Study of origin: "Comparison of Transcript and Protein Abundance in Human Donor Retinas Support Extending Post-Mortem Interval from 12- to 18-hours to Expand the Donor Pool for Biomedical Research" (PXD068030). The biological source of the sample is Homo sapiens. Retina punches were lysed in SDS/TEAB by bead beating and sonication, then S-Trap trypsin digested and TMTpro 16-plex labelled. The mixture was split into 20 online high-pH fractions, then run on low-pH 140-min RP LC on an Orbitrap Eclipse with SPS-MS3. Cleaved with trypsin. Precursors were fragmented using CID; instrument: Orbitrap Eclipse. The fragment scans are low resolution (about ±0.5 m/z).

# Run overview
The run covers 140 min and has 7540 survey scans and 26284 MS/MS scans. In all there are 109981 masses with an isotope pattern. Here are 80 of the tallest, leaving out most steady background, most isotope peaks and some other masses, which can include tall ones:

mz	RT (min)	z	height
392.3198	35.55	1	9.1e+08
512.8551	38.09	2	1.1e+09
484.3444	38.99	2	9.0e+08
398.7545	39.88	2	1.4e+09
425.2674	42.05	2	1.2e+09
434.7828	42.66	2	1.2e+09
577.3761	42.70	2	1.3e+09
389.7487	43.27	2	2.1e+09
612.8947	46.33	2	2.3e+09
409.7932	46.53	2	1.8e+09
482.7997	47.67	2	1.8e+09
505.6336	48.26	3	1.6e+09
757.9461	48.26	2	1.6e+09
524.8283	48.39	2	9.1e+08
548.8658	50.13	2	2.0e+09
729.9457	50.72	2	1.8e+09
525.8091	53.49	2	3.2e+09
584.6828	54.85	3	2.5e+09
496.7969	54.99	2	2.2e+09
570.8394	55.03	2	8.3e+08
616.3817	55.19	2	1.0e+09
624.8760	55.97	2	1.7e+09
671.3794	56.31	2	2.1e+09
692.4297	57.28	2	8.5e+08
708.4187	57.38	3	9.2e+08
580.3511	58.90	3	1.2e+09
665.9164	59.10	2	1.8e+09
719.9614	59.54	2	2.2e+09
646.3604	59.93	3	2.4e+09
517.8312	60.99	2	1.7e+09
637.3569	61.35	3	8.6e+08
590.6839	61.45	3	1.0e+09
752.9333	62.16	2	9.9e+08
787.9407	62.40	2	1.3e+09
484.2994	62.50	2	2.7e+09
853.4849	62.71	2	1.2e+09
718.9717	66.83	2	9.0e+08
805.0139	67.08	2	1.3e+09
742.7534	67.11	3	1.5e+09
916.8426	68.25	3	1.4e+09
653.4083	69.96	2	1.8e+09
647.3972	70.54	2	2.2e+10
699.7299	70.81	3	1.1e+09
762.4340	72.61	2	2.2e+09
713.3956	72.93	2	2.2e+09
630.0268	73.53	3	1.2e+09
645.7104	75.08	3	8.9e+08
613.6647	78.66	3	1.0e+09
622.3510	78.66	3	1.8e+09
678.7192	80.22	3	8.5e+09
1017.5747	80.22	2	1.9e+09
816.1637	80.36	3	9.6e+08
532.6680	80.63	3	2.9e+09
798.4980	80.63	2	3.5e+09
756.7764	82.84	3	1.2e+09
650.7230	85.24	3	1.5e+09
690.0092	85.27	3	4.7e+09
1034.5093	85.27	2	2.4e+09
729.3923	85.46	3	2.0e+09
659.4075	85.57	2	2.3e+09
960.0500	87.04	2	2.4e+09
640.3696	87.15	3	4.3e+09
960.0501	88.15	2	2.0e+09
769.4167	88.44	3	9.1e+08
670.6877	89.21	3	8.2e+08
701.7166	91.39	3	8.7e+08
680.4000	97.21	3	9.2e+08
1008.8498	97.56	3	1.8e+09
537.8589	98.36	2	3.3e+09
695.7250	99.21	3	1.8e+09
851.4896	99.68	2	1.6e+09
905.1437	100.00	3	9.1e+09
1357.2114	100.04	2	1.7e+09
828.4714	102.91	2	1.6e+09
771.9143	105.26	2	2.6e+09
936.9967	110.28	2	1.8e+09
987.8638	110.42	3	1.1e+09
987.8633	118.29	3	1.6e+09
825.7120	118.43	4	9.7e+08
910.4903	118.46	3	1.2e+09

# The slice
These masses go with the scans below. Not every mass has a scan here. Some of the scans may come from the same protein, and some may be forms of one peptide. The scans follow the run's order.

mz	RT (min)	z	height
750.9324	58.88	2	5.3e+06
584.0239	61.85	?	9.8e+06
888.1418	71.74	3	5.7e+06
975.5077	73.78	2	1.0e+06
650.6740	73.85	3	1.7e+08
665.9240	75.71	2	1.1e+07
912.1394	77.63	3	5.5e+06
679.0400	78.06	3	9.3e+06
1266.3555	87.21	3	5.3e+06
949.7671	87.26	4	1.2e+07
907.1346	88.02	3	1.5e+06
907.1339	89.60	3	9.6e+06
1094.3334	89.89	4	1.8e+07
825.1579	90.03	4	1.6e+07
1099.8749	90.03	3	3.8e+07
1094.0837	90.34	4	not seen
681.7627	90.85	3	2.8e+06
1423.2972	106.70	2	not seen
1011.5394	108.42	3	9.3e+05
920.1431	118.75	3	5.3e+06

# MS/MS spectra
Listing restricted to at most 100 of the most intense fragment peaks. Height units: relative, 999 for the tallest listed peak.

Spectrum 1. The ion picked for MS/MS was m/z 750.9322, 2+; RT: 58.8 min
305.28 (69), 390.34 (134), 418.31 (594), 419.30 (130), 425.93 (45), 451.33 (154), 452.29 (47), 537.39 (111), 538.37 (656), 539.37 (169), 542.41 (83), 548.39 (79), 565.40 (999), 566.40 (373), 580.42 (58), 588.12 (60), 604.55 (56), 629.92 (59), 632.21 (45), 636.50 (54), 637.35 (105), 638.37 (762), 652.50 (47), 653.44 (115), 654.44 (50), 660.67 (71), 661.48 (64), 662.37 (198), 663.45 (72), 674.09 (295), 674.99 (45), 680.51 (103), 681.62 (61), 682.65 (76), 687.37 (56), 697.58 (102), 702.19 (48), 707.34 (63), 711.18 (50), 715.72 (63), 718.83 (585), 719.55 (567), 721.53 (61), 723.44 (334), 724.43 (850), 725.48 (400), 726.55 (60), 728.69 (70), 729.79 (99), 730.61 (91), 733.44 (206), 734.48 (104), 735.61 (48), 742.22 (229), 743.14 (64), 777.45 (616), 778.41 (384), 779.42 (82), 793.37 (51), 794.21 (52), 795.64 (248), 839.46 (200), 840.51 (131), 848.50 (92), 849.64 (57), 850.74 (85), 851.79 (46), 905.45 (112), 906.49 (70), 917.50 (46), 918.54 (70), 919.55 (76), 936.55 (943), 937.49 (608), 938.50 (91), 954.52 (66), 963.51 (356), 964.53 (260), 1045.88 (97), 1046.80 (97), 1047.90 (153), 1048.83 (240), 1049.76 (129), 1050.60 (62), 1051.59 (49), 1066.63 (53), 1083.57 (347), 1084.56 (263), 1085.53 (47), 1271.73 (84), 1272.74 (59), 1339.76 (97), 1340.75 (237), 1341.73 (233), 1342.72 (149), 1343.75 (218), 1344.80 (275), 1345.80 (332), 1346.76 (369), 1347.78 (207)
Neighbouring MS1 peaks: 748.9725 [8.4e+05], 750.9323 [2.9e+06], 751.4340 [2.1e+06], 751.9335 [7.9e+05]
Putative peptide: [TMTpro]-LFPN[Deamidated]ADSK[TMTpro]
Confidence in the match: near certain
Also possible: none
Fragment assignments: 390.34 -> a1; 418.31 -> b1; 419.30 -> b1 13C; 451.33 -> y1; 452.29 -> y1 13C; 537.39 -> a2; 538.37 -> y2; 539.37 -> y2 13C; 542.41 -> y7++; 548.39 -> b2-NH3; 565.40 -> b2; 566.40 -> b2 13C; 653.44 -> y3; 654.44 -> y3 13C; 662.37 -> b3; 663.45 -> b3 13C; 707.34 -> y4-NH3; 724.43 -> y4; 725.48 -> y4 13C; 742.22 -> parent-H2O++; 777.45 -> b4; 778.41 -> b4 13C; 839.46 -> y5; 840.51 -> y5 13C; 848.50 -> b5; 849.64 -> b5 13C; 918.54 -> y6-H2O; 919.55 -> y6-NH3; 936.55 -> y6; 937.49 -> y6 13C; 963.51 -> b6; 964.53 -> b6 13C; 1050.60 -> b7; 1051.59 -> b7 13C; 1066.63 -> y7-NH3; 1083.57 -> y7; 1084.56 -> y7 13C

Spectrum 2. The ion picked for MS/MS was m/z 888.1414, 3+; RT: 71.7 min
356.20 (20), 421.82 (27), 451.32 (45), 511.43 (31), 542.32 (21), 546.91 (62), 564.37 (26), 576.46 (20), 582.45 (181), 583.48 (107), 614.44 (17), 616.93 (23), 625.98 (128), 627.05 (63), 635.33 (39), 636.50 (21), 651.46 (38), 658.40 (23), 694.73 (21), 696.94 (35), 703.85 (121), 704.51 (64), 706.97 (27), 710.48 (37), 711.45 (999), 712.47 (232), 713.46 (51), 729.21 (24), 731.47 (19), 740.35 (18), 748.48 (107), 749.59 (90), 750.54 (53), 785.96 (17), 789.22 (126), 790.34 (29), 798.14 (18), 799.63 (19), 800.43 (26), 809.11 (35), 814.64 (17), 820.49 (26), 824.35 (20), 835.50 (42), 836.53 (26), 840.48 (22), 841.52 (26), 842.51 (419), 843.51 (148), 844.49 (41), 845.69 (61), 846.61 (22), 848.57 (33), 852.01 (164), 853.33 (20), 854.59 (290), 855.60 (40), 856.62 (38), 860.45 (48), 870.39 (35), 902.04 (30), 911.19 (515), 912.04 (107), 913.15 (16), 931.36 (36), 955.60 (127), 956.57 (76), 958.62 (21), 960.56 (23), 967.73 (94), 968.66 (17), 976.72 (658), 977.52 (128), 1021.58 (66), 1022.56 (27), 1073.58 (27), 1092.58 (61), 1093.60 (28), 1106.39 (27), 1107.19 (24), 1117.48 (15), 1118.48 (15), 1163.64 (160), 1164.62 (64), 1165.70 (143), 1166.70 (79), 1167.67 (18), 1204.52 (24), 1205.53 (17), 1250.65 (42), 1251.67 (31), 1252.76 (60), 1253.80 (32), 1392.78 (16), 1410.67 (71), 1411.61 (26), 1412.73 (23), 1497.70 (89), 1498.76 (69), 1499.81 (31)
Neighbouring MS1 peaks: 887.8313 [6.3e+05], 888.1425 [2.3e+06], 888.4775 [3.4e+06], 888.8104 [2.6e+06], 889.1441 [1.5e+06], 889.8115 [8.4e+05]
Putative peptide: [TMTpro]-STAALSGEAASC[Carbamidomethyl]SPIIMPYK[TMTpro]
Confidence in the match: near certain
Also possible: none
Fragment assignments: 451.32 -> y1; 564.37 -> b3; 582.45 -> b10++; 614.44 -> y2; 625.98 -> b11++; 635.33 -> b4; 636.50 -> b4 13C; 711.45 -> y3; 712.47 -> y3 13C; 748.48 -> b5; 835.50 -> b6; 836.53 -> b6 13C; 842.51 -> y4; 843.51 -> y4 13C; 854.59 -> b15++; 911.19 -> b16++; 955.60 -> y5; 956.57 -> y5 13C; 967.73 -> b17-H2O++; 976.72 -> b17++; 1021.58 -> b8; 1022.56 -> b8 13C; 1092.58 -> b9; 1093.60 -> b9 13C; 1163.64 -> b10; 1164.62 -> b10 13C; 1165.70 -> y7; 1166.70 -> y7 13C; 1250.65 -> b11; 1251.67 -> b11 13C; 1252.76 -> y8; 1253.80 -> y8 13C; 1410.67 -> b12; 1411.61 -> b12 13C; 1497.70 -> b13; 1498.76 -> b13 13C

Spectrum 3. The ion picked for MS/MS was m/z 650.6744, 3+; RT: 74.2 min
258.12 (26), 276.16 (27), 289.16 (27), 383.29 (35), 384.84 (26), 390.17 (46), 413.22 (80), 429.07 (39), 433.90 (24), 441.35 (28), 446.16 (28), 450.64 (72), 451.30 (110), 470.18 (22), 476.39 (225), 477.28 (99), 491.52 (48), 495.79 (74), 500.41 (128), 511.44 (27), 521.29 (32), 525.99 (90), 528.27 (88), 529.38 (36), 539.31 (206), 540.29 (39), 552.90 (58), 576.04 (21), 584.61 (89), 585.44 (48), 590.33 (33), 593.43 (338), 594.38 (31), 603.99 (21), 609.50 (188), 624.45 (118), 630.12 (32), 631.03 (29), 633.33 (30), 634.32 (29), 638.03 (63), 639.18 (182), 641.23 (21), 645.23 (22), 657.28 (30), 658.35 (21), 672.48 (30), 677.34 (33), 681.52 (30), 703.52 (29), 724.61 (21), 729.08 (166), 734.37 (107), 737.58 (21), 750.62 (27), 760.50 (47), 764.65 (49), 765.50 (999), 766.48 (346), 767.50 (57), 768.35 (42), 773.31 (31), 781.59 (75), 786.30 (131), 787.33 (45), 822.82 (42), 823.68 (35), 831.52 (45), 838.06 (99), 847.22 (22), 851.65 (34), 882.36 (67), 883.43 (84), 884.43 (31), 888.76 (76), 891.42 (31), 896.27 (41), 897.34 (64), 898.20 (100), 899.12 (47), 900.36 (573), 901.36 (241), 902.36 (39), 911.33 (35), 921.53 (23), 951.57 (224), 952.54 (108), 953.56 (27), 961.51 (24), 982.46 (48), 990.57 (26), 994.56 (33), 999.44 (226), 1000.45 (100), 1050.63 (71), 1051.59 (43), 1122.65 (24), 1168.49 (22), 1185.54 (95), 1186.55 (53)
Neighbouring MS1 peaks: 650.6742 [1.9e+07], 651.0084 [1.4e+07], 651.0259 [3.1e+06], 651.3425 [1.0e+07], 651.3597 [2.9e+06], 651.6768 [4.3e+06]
Putative peptide: [TMTpro]-SFLIWVNEEDHTR
Confidence in the match: near certain
Also possible: none
Fragment assignments: 258.12 -> y2-H2O; 276.16 -> y2; 413.22 -> y3; 450.64 -> y7++; 476.39 -> b5++; 500.41 -> y8++; 521.29 -> b2-H2O; 525.99 -> b6++; 528.27 -> y4; 529.38 -> y4 13C; 539.31 -> b2; 540.29 -> b2 13C; 593.43 -> y9++; 624.45 -> a3; 657.28 -> y5; 765.50 -> b4; 766.48 -> b4 13C; 786.30 -> y6; 787.33 -> y6 13C; 838.06 -> b11++; 900.36 -> y7; 901.36 -> y7 13C; 951.57 -> b5; 952.54 -> b5 13C; 999.44 -> y8; 1000.45 -> y8 13C; 1050.63 -> b6; 1051.59 -> b6 13C; 1185.54 -> y9; 1186.55 -> y9 13C

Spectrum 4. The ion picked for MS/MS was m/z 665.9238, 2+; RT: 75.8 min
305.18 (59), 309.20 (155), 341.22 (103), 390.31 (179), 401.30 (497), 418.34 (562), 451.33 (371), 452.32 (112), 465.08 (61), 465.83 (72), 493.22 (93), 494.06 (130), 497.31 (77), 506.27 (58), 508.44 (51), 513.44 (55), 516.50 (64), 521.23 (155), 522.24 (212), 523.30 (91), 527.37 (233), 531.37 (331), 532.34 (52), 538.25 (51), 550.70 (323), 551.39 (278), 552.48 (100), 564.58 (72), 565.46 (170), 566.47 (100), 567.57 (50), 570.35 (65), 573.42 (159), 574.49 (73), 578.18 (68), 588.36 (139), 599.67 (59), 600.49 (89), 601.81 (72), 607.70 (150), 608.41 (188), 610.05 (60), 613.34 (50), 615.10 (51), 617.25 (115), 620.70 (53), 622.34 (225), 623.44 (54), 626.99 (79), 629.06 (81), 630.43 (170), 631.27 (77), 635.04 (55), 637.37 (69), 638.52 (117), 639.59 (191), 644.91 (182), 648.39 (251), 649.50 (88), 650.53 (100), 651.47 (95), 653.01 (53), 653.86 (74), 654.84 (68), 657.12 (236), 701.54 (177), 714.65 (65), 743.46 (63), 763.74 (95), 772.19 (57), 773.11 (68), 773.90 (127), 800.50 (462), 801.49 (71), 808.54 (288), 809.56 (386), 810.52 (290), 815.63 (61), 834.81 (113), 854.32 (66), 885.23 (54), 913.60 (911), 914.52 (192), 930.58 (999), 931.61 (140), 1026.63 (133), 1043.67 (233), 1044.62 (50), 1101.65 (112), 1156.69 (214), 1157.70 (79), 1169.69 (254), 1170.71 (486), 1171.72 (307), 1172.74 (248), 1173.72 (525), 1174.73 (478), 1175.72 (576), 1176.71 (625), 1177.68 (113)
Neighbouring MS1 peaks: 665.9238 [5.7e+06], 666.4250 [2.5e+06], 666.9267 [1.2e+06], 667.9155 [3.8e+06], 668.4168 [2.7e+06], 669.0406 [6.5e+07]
Putative peptide: [TMTpro]-IIGINDIIR
Confidence in the match: near certain
Also possible: none
Fragment assignments: 390.31 -> a1; 401.30 -> y3; 418.34 -> b1; 513.44 -> b2-H2O; 531.37 -> b2; 532.34 -> b2 13C; 570.35 -> b3-H2O; 588.36 -> b3; 613.34 -> y5-NH3; 630.43 -> y5; 631.27 -> y5 13C; 657.12 -> parent-H2O++; 701.54 -> b4; 743.46 -> y6; 800.50 -> y7; 801.49 -> y7 13C; 815.63 -> b5; 913.60 -> y8; 914.52 -> y8 13C; 930.58 -> b6; 931.61 -> b6 13C; 1026.63 -> b7-NH3; 1043.67 -> b7; 1044.62 -> b7 13C; 1156.69 -> b8; 1157.70 -> b8 13C

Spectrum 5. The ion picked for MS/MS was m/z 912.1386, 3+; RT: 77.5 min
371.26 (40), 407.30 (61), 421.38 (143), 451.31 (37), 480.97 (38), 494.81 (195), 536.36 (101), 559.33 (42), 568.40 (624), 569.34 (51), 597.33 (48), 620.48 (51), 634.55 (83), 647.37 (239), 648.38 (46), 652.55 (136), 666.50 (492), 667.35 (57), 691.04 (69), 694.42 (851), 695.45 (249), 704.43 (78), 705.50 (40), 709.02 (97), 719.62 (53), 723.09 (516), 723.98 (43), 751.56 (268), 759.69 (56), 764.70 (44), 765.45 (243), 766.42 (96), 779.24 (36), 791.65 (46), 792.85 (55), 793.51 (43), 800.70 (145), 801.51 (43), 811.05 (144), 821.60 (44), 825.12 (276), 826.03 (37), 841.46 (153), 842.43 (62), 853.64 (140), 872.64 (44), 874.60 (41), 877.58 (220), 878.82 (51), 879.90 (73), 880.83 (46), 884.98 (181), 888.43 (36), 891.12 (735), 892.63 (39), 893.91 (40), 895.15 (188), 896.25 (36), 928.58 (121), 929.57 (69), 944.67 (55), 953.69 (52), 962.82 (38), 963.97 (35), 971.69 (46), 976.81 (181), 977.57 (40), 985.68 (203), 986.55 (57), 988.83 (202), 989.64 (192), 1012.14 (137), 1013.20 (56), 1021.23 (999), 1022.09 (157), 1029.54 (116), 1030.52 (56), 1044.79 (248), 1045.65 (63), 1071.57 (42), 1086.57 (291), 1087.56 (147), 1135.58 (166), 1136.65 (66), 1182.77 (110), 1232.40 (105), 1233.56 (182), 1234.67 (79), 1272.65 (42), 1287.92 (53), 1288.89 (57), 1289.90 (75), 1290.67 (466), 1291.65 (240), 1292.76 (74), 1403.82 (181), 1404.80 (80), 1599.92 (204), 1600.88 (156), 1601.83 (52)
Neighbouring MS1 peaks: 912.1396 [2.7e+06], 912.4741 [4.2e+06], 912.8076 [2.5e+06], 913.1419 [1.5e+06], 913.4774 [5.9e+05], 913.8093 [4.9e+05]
Putative peptide: [TMTpro]-LNDGHFM[Oxidation]PVLGFGTYAPPEVPR
Confidence in the match: near certain
Also possible: none
Fragment assignments: 371.26 -> y3; 421.38 -> b5++; 494.81 -> b6++; 568.40 -> b7++; 597.33 -> y5; 647.37 -> b3; 648.38 -> b3 13C; 666.50 -> b9++; 694.42 -> y6; 695.45 -> y6 13C; 704.43 -> b4; 705.50 -> b4 13C; 723.09 -> b10++; 751.56 -> b11++; 765.45 -> y7; 766.42 -> y7 13C; 800.70 -> y15++; 825.12 -> b12++; 841.46 -> b5; 842.43 -> b5 13C; 853.64 -> b13++; 895.15 -> b14-H2O++; 928.58 -> y8; 929.57 -> y8 13C; 985.68 -> b15++; 1012.14 -> b16-H2O++; 1021.23 -> b16++; 1029.54 -> y9; 1030.52 -> y9 13C; 1044.79 -> y19++; 1086.57 -> y10; 1087.56 -> y10 13C; 1135.58 -> b7; 1136.65 -> b7 13C; 1182.77 -> b19++; 1232.40 -> b20++; 1233.56 -> y11; 1234.67 -> y11 13C; 1290.67 -> y12; 1291.65 -> y12 13C; 1403.82 -> y13; 1404.80 -> y13 13C; 1599.92 -> y15; 1600.88 -> y15 13C

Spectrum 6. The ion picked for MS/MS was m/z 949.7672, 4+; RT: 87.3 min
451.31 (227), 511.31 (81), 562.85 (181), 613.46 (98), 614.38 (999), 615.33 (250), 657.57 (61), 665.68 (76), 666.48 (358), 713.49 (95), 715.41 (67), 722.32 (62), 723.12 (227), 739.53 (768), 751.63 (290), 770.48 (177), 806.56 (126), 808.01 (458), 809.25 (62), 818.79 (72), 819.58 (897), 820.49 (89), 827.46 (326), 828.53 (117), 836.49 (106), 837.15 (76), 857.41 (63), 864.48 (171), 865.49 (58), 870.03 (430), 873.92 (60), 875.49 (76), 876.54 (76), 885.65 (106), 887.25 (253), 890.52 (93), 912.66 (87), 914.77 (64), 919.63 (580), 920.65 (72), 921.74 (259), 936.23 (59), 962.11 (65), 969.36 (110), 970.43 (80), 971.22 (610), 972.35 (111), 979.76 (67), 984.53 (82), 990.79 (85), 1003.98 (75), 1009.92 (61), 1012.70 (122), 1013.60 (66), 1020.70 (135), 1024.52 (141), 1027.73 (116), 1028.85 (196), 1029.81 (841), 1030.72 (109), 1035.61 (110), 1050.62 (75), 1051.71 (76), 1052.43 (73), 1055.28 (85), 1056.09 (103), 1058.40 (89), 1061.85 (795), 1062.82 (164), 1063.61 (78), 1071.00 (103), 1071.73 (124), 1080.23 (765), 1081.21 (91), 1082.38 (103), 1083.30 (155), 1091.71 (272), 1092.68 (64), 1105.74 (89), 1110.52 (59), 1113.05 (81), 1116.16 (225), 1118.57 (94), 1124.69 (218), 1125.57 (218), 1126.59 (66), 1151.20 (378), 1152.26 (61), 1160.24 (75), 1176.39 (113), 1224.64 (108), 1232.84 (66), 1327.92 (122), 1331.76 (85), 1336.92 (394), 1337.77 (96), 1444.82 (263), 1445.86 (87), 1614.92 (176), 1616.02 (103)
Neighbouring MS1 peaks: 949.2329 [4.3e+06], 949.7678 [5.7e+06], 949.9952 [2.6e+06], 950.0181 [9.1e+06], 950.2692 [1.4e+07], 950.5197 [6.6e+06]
Putative peptide: [TMTpro]-LAQEGSEVNVIGIGTSVVTC[Carbamidomethyl]PQQPSLGGVYK[TMTpro]
Confidence in the match: near certain
Also possible: none
Fragment assignments: 451.31 -> y1; 562.85 -> y8++; 614.38 -> y2; 615.33 -> y2 13C; 666.48 -> b10++; 713.49 -> y3; 739.53 -> y11++; 770.48 -> y4; 808.01 -> b13++; 819.58 -> y12++; 827.46 -> y5; 828.53 -> y5 13C; 870.03 -> y13++; 887.25 -> b15++; 890.52 -> b6; 919.63 -> y14++; 969.36 -> y15++; 971.22 -> b17-H2O++; 1012.70 -> y16++; 1020.70 -> b18-H2O++; 1027.73 -> y7; 1029.81 -> b18++; 1080.23 -> b19++; 1091.71 -> y18++; 1118.57 -> b8; 1124.69 -> y8; 1151.20 -> b20-H2O++; 1160.24 -> b20++; 1327.92 -> b23-H2O++; 1331.76 -> b10; 1336.92 -> b23++; 1444.82 -> b11; 1445.86 -> b11 13C; 1614.92 -> b13; 1616.02 -> b13 13C

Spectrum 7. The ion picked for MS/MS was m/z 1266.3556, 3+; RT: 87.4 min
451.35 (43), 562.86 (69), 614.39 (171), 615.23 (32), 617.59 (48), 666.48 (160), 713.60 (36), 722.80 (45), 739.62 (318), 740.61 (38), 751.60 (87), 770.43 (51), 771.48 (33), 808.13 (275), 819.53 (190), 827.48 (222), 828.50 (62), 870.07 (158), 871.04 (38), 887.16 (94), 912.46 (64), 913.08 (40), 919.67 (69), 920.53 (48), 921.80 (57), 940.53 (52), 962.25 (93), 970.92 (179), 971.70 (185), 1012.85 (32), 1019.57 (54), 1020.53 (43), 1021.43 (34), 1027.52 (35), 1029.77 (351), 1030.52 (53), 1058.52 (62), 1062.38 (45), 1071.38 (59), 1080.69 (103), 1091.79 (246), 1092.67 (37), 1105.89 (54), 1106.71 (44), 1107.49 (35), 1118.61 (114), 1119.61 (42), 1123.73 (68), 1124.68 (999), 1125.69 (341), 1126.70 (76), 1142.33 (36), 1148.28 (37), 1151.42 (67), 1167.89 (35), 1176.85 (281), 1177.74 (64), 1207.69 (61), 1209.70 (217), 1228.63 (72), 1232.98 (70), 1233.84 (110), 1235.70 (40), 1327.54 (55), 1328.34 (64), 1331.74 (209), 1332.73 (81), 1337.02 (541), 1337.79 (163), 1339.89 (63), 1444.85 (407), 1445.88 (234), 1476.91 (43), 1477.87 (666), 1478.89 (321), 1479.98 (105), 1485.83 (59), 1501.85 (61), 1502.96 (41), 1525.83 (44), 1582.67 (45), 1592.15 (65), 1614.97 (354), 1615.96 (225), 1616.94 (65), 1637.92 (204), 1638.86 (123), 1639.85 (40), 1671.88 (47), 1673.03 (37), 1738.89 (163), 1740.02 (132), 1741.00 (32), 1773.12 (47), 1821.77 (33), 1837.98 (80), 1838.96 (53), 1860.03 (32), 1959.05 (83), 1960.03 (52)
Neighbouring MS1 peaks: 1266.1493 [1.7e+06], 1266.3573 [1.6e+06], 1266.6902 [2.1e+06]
Putative peptide: [TMTpro]-LAQEGSEVNVIGIGTSVVTC[Carbamidomethyl]PQQPSLGGVYK[TMTpro] isolated at M+1
Confidence in the match: near certain
Also possible: none
Fragment assignments: 451.35 -> y1; 562.86 -> y8++; 614.39 -> y2; 615.23 -> y2 13C; 666.48 -> b10++; 713.60 -> y3; 739.62 -> y11++; 751.60 -> b12++; 770.43 -> y4; 771.48 -> y4 13C; 808.13 -> b13++; 819.53 -> y12++; 827.48 -> y5; 828.50 -> y5 13C; 870.07 -> y13++; 887.16 -> b15++; 940.53 -> y6; 1019.57 -> b7; 1020.53 -> b7 13C; 1029.77 -> b18++; 1091.79 -> y18++; 1118.61 -> b8; 1119.61 -> b8 13C; 1124.68 -> y8; 1125.69 -> y8 13C; 1148.28 -> y19++; 1176.85 -> y20++; 1235.70 -> y9-NH3; 1331.74 -> b10; 1332.73 -> b10 13C; 1337.02 -> b23++; 1339.89 -> y23++; 1444.85 -> b11; 1445.88 -> b11 13C; 1477.87 -> y11; 1478.89 -> y11 13C; 1501.85 -> b12; 1502.96 -> b12 13C; 1525.83 -> y27++; 1614.97 -> b13; 1615.96 -> b13 13C; 1637.92 -> y12; 1638.86 -> y12 13C; 1671.88 -> b14; 1673.03 -> b14 13C; 1738.89 -> y13; 1740.02 -> y13 13C; 1773.12 -> b15; 1837.98 -> y14; 1838.96 -> y14 13C; 1860.03 -> b16; 1959.05 -> b17; 1960.03 -> b17 13C

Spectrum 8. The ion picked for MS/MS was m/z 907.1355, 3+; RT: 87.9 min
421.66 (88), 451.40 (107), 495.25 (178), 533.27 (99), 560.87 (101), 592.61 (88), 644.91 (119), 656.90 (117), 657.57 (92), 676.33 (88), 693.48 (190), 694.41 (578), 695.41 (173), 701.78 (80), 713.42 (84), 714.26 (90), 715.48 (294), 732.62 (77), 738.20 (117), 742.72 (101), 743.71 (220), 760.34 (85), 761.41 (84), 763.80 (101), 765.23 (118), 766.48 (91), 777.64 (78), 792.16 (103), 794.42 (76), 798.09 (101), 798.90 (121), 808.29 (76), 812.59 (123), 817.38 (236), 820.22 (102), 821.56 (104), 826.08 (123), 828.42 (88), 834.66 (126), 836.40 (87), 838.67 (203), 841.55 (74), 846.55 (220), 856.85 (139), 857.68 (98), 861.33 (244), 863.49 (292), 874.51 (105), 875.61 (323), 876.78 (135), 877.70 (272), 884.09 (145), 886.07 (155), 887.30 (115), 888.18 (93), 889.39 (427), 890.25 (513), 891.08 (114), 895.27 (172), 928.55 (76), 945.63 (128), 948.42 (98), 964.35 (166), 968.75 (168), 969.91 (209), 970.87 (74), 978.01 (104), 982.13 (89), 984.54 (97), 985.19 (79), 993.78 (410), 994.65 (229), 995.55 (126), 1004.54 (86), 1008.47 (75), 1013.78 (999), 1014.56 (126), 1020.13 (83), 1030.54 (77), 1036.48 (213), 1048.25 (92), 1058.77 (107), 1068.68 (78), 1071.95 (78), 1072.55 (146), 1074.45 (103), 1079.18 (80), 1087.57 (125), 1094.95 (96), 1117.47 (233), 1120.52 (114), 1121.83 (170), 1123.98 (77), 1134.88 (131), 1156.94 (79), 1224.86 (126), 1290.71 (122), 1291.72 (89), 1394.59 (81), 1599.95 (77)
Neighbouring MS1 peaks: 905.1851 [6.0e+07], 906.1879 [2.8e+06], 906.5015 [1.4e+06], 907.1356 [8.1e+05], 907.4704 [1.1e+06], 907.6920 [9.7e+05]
Relative to scan 5, this peptide measures about 15.01 Da lighter. The peaks in common include scan 5's b6++, y6, y7, y8, y12 and y15. Moved by the same mass, divided by the ion's charge: scan 5's b7 to 1120.52, b7++ to 560.87, b10++ to 715.48, b12++ to 817.38, b15++ to 978.01.
Putative peptide: [TMTpro]-LN[Deamidated]DGHFMPVLGFGTYAPPEVPR
Confidence in the match: very likely
Also possible: none
Fragment assignments: 495.25 -> b6++; 533.27 -> b2; 560.87 -> b7++; 694.41 -> y6; 695.41 -> y6 13C; 715.48 -> b10++; 765.23 -> y7; 808.29 -> b12-H2O++; 817.38 -> b12++; 928.55 -> y8; 978.01 -> b15++; 1008.47 -> y18++; 1013.78 -> b16++; 1036.48 -> y19++; 1068.68 -> y10-H2O; 1120.52 -> b7; 1224.86 -> b20++; 1290.71 -> y12; 1291.72 -> y12 13C; 1599.95 -> y15

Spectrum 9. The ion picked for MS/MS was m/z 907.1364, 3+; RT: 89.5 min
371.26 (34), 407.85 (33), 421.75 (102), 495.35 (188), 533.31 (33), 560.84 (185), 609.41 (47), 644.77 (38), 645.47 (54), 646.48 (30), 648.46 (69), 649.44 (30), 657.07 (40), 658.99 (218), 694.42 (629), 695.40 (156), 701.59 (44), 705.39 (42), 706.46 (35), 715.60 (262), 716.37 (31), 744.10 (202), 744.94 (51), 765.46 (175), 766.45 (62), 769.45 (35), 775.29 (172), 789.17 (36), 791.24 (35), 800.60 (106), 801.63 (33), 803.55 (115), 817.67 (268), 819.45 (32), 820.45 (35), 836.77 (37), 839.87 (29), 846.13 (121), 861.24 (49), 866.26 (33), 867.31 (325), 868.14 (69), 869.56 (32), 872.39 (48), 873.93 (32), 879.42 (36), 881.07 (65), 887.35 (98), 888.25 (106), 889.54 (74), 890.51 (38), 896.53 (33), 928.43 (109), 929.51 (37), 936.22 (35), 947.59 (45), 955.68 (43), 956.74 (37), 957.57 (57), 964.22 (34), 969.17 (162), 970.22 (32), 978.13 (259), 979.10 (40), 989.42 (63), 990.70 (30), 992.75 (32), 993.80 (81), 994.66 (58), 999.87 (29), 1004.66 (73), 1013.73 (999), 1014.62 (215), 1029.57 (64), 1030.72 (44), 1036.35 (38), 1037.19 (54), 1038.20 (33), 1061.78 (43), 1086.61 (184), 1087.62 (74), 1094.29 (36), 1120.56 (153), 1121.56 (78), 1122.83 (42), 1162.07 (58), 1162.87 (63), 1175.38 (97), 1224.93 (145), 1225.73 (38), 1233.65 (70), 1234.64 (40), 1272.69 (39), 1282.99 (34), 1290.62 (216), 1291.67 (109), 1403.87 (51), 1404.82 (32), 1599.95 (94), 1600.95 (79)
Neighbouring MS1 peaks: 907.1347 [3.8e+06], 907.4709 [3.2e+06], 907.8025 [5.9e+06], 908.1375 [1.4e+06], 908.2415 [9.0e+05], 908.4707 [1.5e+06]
Same precursor as scan 8, but 2 min later. Shared peaks include that scan's b15++, b16++, b20++, y6, y7, y8, y12 and y15.
Putative peptide: [TMTpro]-LN[Deamidated]DGHFMPVLGFGTYAPPEVPR
Confidence in the match: very likely
Also possible: none
Fragment assignments: 371.26 -> y3; 421.75 -> b5++; 495.35 -> b6++; 533.31 -> b2; 560.84 -> b7++; 648.46 -> b3; 649.44 -> b3 13C; 658.99 -> b9++; 694.42 -> y6; 695.40 -> y6 13C; 705.39 -> b4; 715.60 -> b10++; 744.10 -> b11++; 765.46 -> y7; 766.45 -> y7 13C; 800.60 -> y15++; 817.67 -> b12++; 846.13 -> b13++; 896.53 -> b14++; 928.43 -> y8; 929.51 -> y8 13C; 969.17 -> b15-H2O++; 978.13 -> b15++; 989.42 -> b6; 1013.73 -> b16++; 1029.57 -> y9; 1030.72 -> y9 13C; 1086.61 -> y10; 1087.62 -> y10 13C; 1120.56 -> b7; 1121.56 -> b7 13C; 1175.38 -> b19++; 1224.93 -> b20++; 1233.65 -> y11; 1234.64 -> y11 13C; 1290.62 -> y12; 1291.67 -> y12 13C; 1403.87 -> y13; 1404.82 -> y13 13C; 1599.95 -> y15; 1600.95 -> y15 13C

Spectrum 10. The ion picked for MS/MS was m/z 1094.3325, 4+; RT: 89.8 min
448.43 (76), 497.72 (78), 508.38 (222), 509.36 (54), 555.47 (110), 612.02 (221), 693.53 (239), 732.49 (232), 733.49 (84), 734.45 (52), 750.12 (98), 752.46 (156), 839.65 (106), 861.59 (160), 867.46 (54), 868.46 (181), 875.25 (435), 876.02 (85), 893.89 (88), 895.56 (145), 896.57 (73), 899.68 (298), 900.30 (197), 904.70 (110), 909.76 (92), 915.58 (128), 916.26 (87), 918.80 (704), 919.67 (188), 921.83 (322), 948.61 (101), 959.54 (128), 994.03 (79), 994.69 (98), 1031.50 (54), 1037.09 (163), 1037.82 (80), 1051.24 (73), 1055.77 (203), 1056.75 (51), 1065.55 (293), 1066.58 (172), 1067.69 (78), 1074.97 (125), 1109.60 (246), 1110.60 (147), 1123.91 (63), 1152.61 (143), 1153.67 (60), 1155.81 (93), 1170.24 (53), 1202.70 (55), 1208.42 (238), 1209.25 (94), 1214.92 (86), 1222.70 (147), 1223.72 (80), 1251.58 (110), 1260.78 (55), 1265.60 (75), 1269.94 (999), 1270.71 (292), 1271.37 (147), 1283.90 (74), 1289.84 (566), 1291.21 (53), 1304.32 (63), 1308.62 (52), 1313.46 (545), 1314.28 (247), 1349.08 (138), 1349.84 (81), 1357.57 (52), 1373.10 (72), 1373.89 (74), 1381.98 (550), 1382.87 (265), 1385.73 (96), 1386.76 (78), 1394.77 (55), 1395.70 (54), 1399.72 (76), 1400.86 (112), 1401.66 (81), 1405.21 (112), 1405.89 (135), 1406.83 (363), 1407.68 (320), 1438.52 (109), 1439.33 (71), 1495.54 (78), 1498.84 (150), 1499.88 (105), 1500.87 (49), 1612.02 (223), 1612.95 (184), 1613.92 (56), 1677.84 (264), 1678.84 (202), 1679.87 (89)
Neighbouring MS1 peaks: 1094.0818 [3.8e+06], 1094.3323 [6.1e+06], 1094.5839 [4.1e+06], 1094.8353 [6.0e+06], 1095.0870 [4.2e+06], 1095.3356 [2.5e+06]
Putative peptide: [TMTpro]-AQLDYVDLYLIHSPMSLK[TMTpro]PGEELSPTDEN[Deamidated]GK[TMTpro] isolated at M+1
Confidence in the match: very likely
Also possible: none
Fragment assignments: 508.38 -> y2; 509.36 -> y2 13C; 732.49 -> b4; 733.49 -> b4 13C; 752.46 -> y4; 839.65 -> y13++; 867.46 -> y5; 875.25 -> b12++; 895.56 -> b5; 896.57 -> b5 13C; 918.80 -> b13++; 921.83 -> y20+++; 959.54 -> y21+++; 994.69 -> b6; 1055.77 -> y14++; 1065.55 -> y7; 1066.58 -> y7 13C; 1074.97 -> b23+++; 1109.60 -> b7; 1110.60 -> b7 13C; 1152.61 -> y8; 1153.67 -> y8 13C; 1155.81 -> y16++; 1214.92 -> y27+++; 1222.70 -> b8; 1223.72 -> b8 13C; 1260.78 -> y18-H2O++; 1265.60 -> y9; 1269.94 -> y18++; 1304.32 -> y19-H2O++; 1313.46 -> y19++; 1349.08 -> b18++; 1381.98 -> y20++; 1385.73 -> b9; 1386.76 -> b9 13C; 1394.77 -> y10; 1395.70 -> y10 13C; 1438.52 -> y21++; 1498.84 -> b10; 1499.88 -> b10 13C; 1612.02 -> b11; 1612.95 -> b11 13C; 1677.84 -> y13; 1678.84 -> y13 13C

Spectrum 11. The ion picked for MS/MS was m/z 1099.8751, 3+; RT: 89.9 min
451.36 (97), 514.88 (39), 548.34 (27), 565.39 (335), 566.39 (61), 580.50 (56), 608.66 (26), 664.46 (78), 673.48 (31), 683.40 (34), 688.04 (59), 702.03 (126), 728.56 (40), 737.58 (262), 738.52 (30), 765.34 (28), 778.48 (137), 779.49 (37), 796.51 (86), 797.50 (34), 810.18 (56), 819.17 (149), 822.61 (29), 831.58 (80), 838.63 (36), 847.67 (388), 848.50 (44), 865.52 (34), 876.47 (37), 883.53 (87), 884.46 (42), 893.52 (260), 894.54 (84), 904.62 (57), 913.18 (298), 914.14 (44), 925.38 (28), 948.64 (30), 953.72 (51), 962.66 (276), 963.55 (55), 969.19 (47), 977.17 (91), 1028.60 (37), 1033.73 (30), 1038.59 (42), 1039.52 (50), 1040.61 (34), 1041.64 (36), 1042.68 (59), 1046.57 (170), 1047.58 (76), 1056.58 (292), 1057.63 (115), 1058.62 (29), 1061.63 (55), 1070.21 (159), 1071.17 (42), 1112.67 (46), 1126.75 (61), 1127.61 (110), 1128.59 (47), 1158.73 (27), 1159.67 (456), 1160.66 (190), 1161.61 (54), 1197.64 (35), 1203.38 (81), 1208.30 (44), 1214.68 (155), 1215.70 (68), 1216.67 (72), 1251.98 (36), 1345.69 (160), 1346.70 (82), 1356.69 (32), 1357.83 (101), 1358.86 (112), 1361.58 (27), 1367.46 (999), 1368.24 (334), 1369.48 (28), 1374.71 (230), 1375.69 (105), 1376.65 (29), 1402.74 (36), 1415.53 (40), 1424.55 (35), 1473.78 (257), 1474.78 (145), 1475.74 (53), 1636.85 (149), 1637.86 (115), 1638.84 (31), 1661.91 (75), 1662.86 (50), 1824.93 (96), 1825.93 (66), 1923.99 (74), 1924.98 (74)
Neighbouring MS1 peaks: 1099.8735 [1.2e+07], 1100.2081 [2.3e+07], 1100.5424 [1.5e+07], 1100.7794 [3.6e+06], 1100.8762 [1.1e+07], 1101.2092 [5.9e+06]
Putative peptide: [TMTpro]-YTNLSYIGEGAYGMVC[Carbamidomethyl]SAYDNVNK[TMTpro]
Confidence in the match: near certain
Also possible: none
Fragment assignments: 451.36 -> y1; 548.34 -> y2-NH3; 565.39 -> y2; 566.39 -> y2 13C; 664.46 -> y3; 683.40 -> b3; 702.03 -> b10++; 737.58 -> y10++ or b11++; 778.48 -> y4; 796.51 -> b4; 797.50 -> b4 13C; 819.17 -> b12++; 831.58 -> y12++; 847.67 -> b13++; 865.52 -> b5-H2O; 876.47 -> y5-NH3; 883.53 -> b5; 884.46 -> b5 13C; 893.52 -> y5; 894.54 -> y5 13C; 913.18 -> y13++ or b14++; 948.64 -> y14++; 962.66 -> b15++; 977.17 -> y15++; 1028.60 -> b6-H2O; 1038.59 -> y6-H2O; 1039.52 -> y6-NH3; 1040.61 -> y6-NH3 13C; 1041.64 -> y16++; 1042.68 -> b16++; 1046.57 -> b6; 1047.58 -> b6 13C; 1056.58 -> y6; 1057.63 -> y6 13C; 1070.21 -> y17++; 1126.75 -> y18++; 1127.61 -> y7; 1128.59 -> y7 13C; 1159.67 -> b7; 1160.66 -> b7 13C; 1197.64 -> y8-NH3; 1203.38 -> b19++; 1208.30 -> y19++; 1214.68 -> y8; 1215.70 -> y8 13C; 1216.67 -> b8; 1345.69 -> b9; 1346.70 -> b9 13C; 1367.46 -> b22++; 1374.71 -> y9; 1375.69 -> y9 13C; 1402.74 -> b10; 1473.78 -> y10 or b11; 1636.85 -> b12; 1637.86 -> b12 13C; 1661.91 -> y12; 1662.86 -> y12 13C; 1824.93 -> y13 or b14; 1923.99 -> b15; 1924.98 -> b15 13C

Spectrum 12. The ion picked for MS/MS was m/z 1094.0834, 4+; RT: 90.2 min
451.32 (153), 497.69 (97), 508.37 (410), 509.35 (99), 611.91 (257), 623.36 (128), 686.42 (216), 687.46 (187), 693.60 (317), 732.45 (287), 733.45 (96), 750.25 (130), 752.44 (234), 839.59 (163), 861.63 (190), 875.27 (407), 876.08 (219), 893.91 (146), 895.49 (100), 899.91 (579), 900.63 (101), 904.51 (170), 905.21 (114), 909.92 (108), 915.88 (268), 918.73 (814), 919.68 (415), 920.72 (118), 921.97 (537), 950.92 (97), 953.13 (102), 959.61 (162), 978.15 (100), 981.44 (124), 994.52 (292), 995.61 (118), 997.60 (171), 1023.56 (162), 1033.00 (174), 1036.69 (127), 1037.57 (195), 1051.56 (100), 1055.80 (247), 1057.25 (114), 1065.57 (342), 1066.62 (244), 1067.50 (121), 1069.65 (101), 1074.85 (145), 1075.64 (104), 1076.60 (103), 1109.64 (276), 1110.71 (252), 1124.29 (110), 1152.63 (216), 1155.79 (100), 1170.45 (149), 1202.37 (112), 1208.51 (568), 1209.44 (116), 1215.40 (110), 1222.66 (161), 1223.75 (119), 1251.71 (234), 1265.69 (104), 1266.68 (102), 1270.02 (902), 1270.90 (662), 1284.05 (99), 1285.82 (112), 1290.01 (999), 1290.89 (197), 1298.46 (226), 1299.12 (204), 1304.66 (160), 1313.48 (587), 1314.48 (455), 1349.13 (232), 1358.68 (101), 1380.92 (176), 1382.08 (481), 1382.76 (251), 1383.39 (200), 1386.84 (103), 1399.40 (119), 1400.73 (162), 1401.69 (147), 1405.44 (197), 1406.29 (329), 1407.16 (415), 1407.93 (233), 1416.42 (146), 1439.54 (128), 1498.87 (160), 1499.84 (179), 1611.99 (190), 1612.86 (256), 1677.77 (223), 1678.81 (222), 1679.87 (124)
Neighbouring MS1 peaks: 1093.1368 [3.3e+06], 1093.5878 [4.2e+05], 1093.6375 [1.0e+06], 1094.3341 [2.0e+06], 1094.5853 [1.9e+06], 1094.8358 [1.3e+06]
Putative peptide: [TMTpro]-AQLDYVDLYLIHSPMSLK[TMTpro]PGEELSPTDEN[Deamidated]GK[TMTpro]
Confidence in the match: near certain
Also possible: none
Fragment assignments: 451.32 -> y1; 508.37 -> y2; 509.35 -> y2 13C; 623.36 -> y3; 693.60 -> b9++; 732.45 -> b4; 733.45 -> b4 13C; 752.44 -> y4; 839.59 -> y13++; 875.27 -> b12++; 895.49 -> b5; 899.91 -> b18+++; 918.73 -> b13++; 994.52 -> b6; 995.61 -> b6 13C; 1065.57 -> y7; 1066.62 -> y7 13C; 1109.64 -> b7; 1152.63 -> y8; 1155.79 -> y16++; 1222.66 -> b8; 1223.75 -> b8 13C; 1265.69 -> y9; 1266.68 -> y9 13C; 1270.02 -> y18++; 1313.48 -> y19++; 1382.08 -> y20++; 1498.87 -> b10; 1499.84 -> b10 13C; 1677.77 -> y13; 1678.81 -> y13 13C

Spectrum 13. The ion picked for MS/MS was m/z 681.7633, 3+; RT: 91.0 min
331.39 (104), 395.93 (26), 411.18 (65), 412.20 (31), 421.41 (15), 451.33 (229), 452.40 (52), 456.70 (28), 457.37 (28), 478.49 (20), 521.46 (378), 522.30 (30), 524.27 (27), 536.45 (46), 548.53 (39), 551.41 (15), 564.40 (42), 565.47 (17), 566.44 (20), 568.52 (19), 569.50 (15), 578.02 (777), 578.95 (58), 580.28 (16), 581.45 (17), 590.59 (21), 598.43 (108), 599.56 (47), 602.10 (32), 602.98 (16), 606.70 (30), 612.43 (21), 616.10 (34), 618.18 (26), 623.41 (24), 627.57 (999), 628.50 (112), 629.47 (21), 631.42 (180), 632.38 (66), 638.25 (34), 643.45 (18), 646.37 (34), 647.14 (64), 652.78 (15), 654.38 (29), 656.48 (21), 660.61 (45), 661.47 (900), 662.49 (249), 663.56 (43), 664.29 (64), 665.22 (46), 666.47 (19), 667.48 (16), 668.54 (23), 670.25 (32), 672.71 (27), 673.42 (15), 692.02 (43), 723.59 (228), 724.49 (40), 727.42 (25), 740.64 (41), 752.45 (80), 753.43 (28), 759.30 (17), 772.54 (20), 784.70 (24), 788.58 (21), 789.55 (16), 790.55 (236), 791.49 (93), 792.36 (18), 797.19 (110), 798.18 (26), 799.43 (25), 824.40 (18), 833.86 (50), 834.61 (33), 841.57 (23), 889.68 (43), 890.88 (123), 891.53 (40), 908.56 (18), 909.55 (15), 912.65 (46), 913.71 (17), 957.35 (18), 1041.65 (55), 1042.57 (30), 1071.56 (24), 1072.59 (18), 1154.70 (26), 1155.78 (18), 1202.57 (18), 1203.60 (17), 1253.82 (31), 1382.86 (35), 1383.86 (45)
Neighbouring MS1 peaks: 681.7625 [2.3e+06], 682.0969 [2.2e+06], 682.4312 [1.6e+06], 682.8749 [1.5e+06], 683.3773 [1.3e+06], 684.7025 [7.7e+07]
Putative peptide: [TMTpro]-NVIPALELVEPIK[TMTpro]
Confidence in the match: near certain
Also possible: none
Fragment assignments: 331.39 -> y3++; 451.33 -> y1; 452.40 -> y1 13C; 521.46 -> b7++; 564.40 -> y2; 565.47 -> y2 13C; 566.44 -> y7++; 578.02 -> b8++; 627.57 -> b9++; 631.42 -> b3; 632.38 -> b3 13C; 661.47 -> y3; 662.49 -> y3 13C; 692.02 -> b10++; 790.55 -> y4; 791.49 -> y4 13C; 797.19 -> b12++; 889.68 -> y5; 912.65 -> b6; 913.71 -> b6 13C; 1041.65 -> b7; 1042.57 -> b7 13C; 1154.70 -> b8; 1155.78 -> b8 13C; 1253.82 -> b9; 1382.86 -> b10

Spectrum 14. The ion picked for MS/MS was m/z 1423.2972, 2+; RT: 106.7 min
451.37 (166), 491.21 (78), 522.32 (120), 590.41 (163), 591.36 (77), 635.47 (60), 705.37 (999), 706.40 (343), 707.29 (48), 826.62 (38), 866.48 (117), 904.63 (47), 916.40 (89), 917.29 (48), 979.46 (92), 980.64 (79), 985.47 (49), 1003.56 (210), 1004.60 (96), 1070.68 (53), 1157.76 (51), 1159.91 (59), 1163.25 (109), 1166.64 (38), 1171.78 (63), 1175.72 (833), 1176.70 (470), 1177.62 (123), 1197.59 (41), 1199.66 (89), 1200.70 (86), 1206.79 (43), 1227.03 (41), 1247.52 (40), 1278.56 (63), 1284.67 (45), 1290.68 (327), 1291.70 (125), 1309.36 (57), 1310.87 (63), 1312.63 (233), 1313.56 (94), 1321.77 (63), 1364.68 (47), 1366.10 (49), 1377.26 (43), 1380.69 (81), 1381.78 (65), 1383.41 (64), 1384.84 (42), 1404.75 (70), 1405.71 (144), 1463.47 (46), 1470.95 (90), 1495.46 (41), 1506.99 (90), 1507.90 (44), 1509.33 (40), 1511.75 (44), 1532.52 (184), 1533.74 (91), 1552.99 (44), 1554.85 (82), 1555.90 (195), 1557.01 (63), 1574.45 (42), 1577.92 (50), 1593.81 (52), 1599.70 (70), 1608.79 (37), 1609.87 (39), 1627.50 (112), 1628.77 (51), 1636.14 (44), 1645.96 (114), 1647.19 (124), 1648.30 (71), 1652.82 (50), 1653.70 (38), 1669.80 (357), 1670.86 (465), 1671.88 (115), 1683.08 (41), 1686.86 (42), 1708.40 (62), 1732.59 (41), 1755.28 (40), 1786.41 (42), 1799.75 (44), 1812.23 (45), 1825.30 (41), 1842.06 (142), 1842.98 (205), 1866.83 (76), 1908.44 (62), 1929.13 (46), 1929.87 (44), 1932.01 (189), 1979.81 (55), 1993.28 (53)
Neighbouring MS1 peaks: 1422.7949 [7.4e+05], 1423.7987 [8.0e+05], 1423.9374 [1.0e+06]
Putative peptide: [TMTpro]-WVDPNSPVLLEDPVLC[Carbamidomethyl]ALAK[TMTpro] isolated at M+1
Confidence in the match: near certain
Also possible: none
Fragment assignments: 451.37 -> y1; 491.21 -> b1; 522.32 -> y2; 590.41 -> b2; 591.36 -> b2 13C; 635.47 -> y3; 705.37 -> b3; 866.48 -> y5; 916.40 -> b5; 917.29 -> b5 13C; 979.46 -> y6; 985.47 -> b6-H2O; 1003.56 -> b6; 1004.60 -> b6 13C; 1070.68 -> y17++; 1157.76 -> y8-H2O; 1175.72 -> y8; 1176.70 -> y8 13C; 1199.66 -> b8; 1284.67 -> a9; 1290.68 -> y9; 1291.70 -> y9 13C; 1312.63 -> b9; 1313.56 -> b9 13C; 1554.85 -> b11; 1645.96 -> y12; 1652.82 -> b12-NH3; 1653.70 -> b12-NH3 13C; 1669.80 -> b12; 1842.06 -> y14; 1929.13 -> y15

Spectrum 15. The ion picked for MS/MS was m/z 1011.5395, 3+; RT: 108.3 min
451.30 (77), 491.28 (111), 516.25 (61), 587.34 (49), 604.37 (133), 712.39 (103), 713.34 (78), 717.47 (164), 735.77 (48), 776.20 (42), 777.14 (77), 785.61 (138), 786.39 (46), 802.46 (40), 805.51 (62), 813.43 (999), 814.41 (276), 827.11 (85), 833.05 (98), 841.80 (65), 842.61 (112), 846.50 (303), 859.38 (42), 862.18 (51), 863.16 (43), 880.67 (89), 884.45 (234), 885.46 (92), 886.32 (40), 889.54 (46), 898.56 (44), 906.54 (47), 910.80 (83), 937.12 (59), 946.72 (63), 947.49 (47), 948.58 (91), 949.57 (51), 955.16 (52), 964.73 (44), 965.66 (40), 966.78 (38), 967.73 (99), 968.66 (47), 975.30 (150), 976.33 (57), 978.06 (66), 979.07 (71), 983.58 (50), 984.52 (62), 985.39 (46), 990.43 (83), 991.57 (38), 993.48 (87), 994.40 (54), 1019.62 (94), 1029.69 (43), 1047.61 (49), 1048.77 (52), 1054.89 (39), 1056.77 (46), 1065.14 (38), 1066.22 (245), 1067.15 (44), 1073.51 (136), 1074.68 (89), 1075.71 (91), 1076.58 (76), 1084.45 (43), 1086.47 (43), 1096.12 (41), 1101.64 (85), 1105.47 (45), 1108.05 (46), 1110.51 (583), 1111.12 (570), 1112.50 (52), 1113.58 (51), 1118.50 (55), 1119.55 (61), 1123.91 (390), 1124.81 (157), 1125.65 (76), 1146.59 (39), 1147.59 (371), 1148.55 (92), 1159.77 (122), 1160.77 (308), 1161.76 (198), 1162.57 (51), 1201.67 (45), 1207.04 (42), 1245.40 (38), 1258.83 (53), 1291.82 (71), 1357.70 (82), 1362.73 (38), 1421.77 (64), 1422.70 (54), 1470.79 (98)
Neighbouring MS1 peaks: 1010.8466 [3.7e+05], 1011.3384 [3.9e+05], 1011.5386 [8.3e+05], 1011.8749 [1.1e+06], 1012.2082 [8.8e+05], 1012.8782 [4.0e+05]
Putative peptide: [TMTpro]-SWAQELGAPIISIDYSLAPEAPFPR
Confidence in the match: near certain
Also possible: none
Fragment assignments: 516.25 -> y4; 587.34 -> y5; 813.43 -> y7; 814.41 -> y7 13C; 827.11 -> b13-H2O++; 884.45 -> y8; 885.46 -> y8 13C; 906.54 -> b5; 975.30 -> b15++; 979.07 -> y18++; 1019.62 -> b6; 1066.22 -> b17-H2O++; 1101.64 -> b18-H2O++; 1110.51 -> b18++; 1147.59 -> b8; 1148.55 -> b8 13C; 1357.70 -> b10; 1362.73 -> y12; 1470.79 -> b11

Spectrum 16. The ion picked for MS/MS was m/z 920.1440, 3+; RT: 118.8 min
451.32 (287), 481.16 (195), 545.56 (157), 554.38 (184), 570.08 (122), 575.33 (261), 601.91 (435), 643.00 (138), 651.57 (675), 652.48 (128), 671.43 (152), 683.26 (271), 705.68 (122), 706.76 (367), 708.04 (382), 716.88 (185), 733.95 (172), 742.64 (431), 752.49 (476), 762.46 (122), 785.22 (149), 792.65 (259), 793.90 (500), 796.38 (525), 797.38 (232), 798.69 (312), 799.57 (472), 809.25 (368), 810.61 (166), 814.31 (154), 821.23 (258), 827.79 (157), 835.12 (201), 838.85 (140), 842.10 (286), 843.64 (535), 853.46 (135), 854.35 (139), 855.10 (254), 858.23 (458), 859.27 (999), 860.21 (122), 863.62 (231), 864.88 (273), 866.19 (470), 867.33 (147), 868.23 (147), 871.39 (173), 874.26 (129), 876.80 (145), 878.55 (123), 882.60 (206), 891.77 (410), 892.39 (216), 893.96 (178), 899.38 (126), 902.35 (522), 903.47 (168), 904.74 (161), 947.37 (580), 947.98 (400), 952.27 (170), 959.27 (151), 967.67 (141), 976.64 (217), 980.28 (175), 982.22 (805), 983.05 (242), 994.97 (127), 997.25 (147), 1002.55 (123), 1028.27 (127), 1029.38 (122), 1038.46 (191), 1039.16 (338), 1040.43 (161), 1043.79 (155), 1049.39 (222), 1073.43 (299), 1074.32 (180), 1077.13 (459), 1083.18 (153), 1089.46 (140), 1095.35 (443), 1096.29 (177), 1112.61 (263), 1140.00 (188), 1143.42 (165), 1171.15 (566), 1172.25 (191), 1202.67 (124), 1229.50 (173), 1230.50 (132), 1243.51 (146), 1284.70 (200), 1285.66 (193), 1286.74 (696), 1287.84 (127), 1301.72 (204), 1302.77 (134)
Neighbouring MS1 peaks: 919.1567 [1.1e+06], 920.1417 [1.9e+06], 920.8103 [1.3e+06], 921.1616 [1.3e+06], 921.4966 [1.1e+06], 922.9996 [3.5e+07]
Putative peptide: [TMTpro]-SEVELVQLVIDGVNYLIDC[Trioxidation]ER
Confidence in the match: long shot
Also possible: none
Fragment assignments: 570.08 -> y4; 683.26 -> y5; 708.04 -> b10++; 793.90 -> b12++; 796.38 -> y6; 797.38 -> y6 13C; 843.64 -> b13++; 891.77 -> b14-H2O++; 899.38 -> y15++; 959.27 -> y7; 982.22 -> b15++; 1073.43 -> y8; 1074.32 -> y8 13C; 1089.46 -> b7; 1095.35 -> b17++; 1202.67 -> b8; 1229.50 -> y10; 1230.50 -> y10 13C; 1301.72 -> b9; 1302.77 -> b9 13C

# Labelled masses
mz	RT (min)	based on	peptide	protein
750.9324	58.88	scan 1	[TMTpro]-LFPN[Deamidated]ADSK[TMTpro]	MAPK1
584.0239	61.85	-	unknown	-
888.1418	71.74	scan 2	[TMTpro]-STAALSGEAASC[Carbamidomethyl]SPIIMPYK[TMTpro]	MAP7
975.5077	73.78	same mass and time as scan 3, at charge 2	[TMTpro]-SFLIWVNEEDHTR	CKMT1A
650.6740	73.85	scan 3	[TMTpro]-SFLIWVNEEDHTR	CKMT1A
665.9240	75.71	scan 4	[TMTpro]-IIGINDIIR	MAPK1
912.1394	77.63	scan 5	[TMTpro]-LNDGHFM[Oxidation]PVLGFGTYAPPEVPR	AKR1C3 (or a close relative)
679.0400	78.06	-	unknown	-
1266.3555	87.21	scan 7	[TMTpro]-LAQEGSEVNVIGIGTSVVTC[Carbamidomethyl]PQQPSLGGVYK[TMTpro] isolated at M+1	NAPRT
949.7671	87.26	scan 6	[TMTpro]-LAQEGSEVNVIGIGTSVVTC[Carbamidomethyl]PQQPSLGGVYK[TMTpro]	NAPRT
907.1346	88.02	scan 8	[TMTpro]-LN[Deamidated]DGHFMPVLGFGTYAPPEVPR	AKR1C3 (or a close relative)
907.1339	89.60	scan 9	[TMTpro]-LN[Deamidated]DGHFMPVLGFGTYAPPEVPR	AKR1C3 (or a close relative)
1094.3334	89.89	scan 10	[TMTpro]-AQLDYVDLYLIHSPMSLK[TMTpro]PGEELSPTDEN[Deamidated]GK[TMTpro] isolated at M+1	AKR1C3
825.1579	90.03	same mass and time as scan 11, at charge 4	[TMTpro]-YTNLSYIGEGAYGMVC[Carbamidomethyl]SAYDNVNK[TMTpro]	MAPK1
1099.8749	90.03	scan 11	[TMTpro]-YTNLSYIGEGAYGMVC[Carbamidomethyl]SAYDNVNK[TMTpro]	MAPK1
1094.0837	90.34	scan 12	[TMTpro]-AQLDYVDLYLIHSPMSLK[TMTpro]PGEELSPTDEN[Deamidated]GK[TMTpro]	AKR1C3
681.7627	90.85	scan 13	[TMTpro]-NVIPALELVEPIK[TMTpro]	PSAP
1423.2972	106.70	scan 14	[TMTpro]-WVDPNSPVLLEDPVLC[Carbamidomethyl]ALAK[TMTpro] isolated at M+1	AKR1C3 (or a close relative)
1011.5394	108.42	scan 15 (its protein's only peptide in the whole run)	[TMTpro]-SWAQELGAPIISIDYSLAPEAPFPR	LIPE (rests on one peptide)
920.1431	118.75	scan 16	[TMTpro]-SEVELVQLVIDGVNYLIDC[Trioxidation]ER (only a guess)	CKMT1A, if the peptide is right

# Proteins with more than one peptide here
- Scans 1, 4 and 11: 3 peptides of Mitogen-activated protein kinase 1 (MAPK1, P28482). These scans cover residues 25-48, 83-91 and 278-285 of its 360 residues.
- Scans 5, 8, 9, 10, 12 and 14: 3 peptides of Aldo-keto reductase family 1 member C3 (AKR1C3, P42330). These scans cover residues 10-31, 106-136 and 227-246 of its 323 residues. 2 of the peptides could also come from a close relative.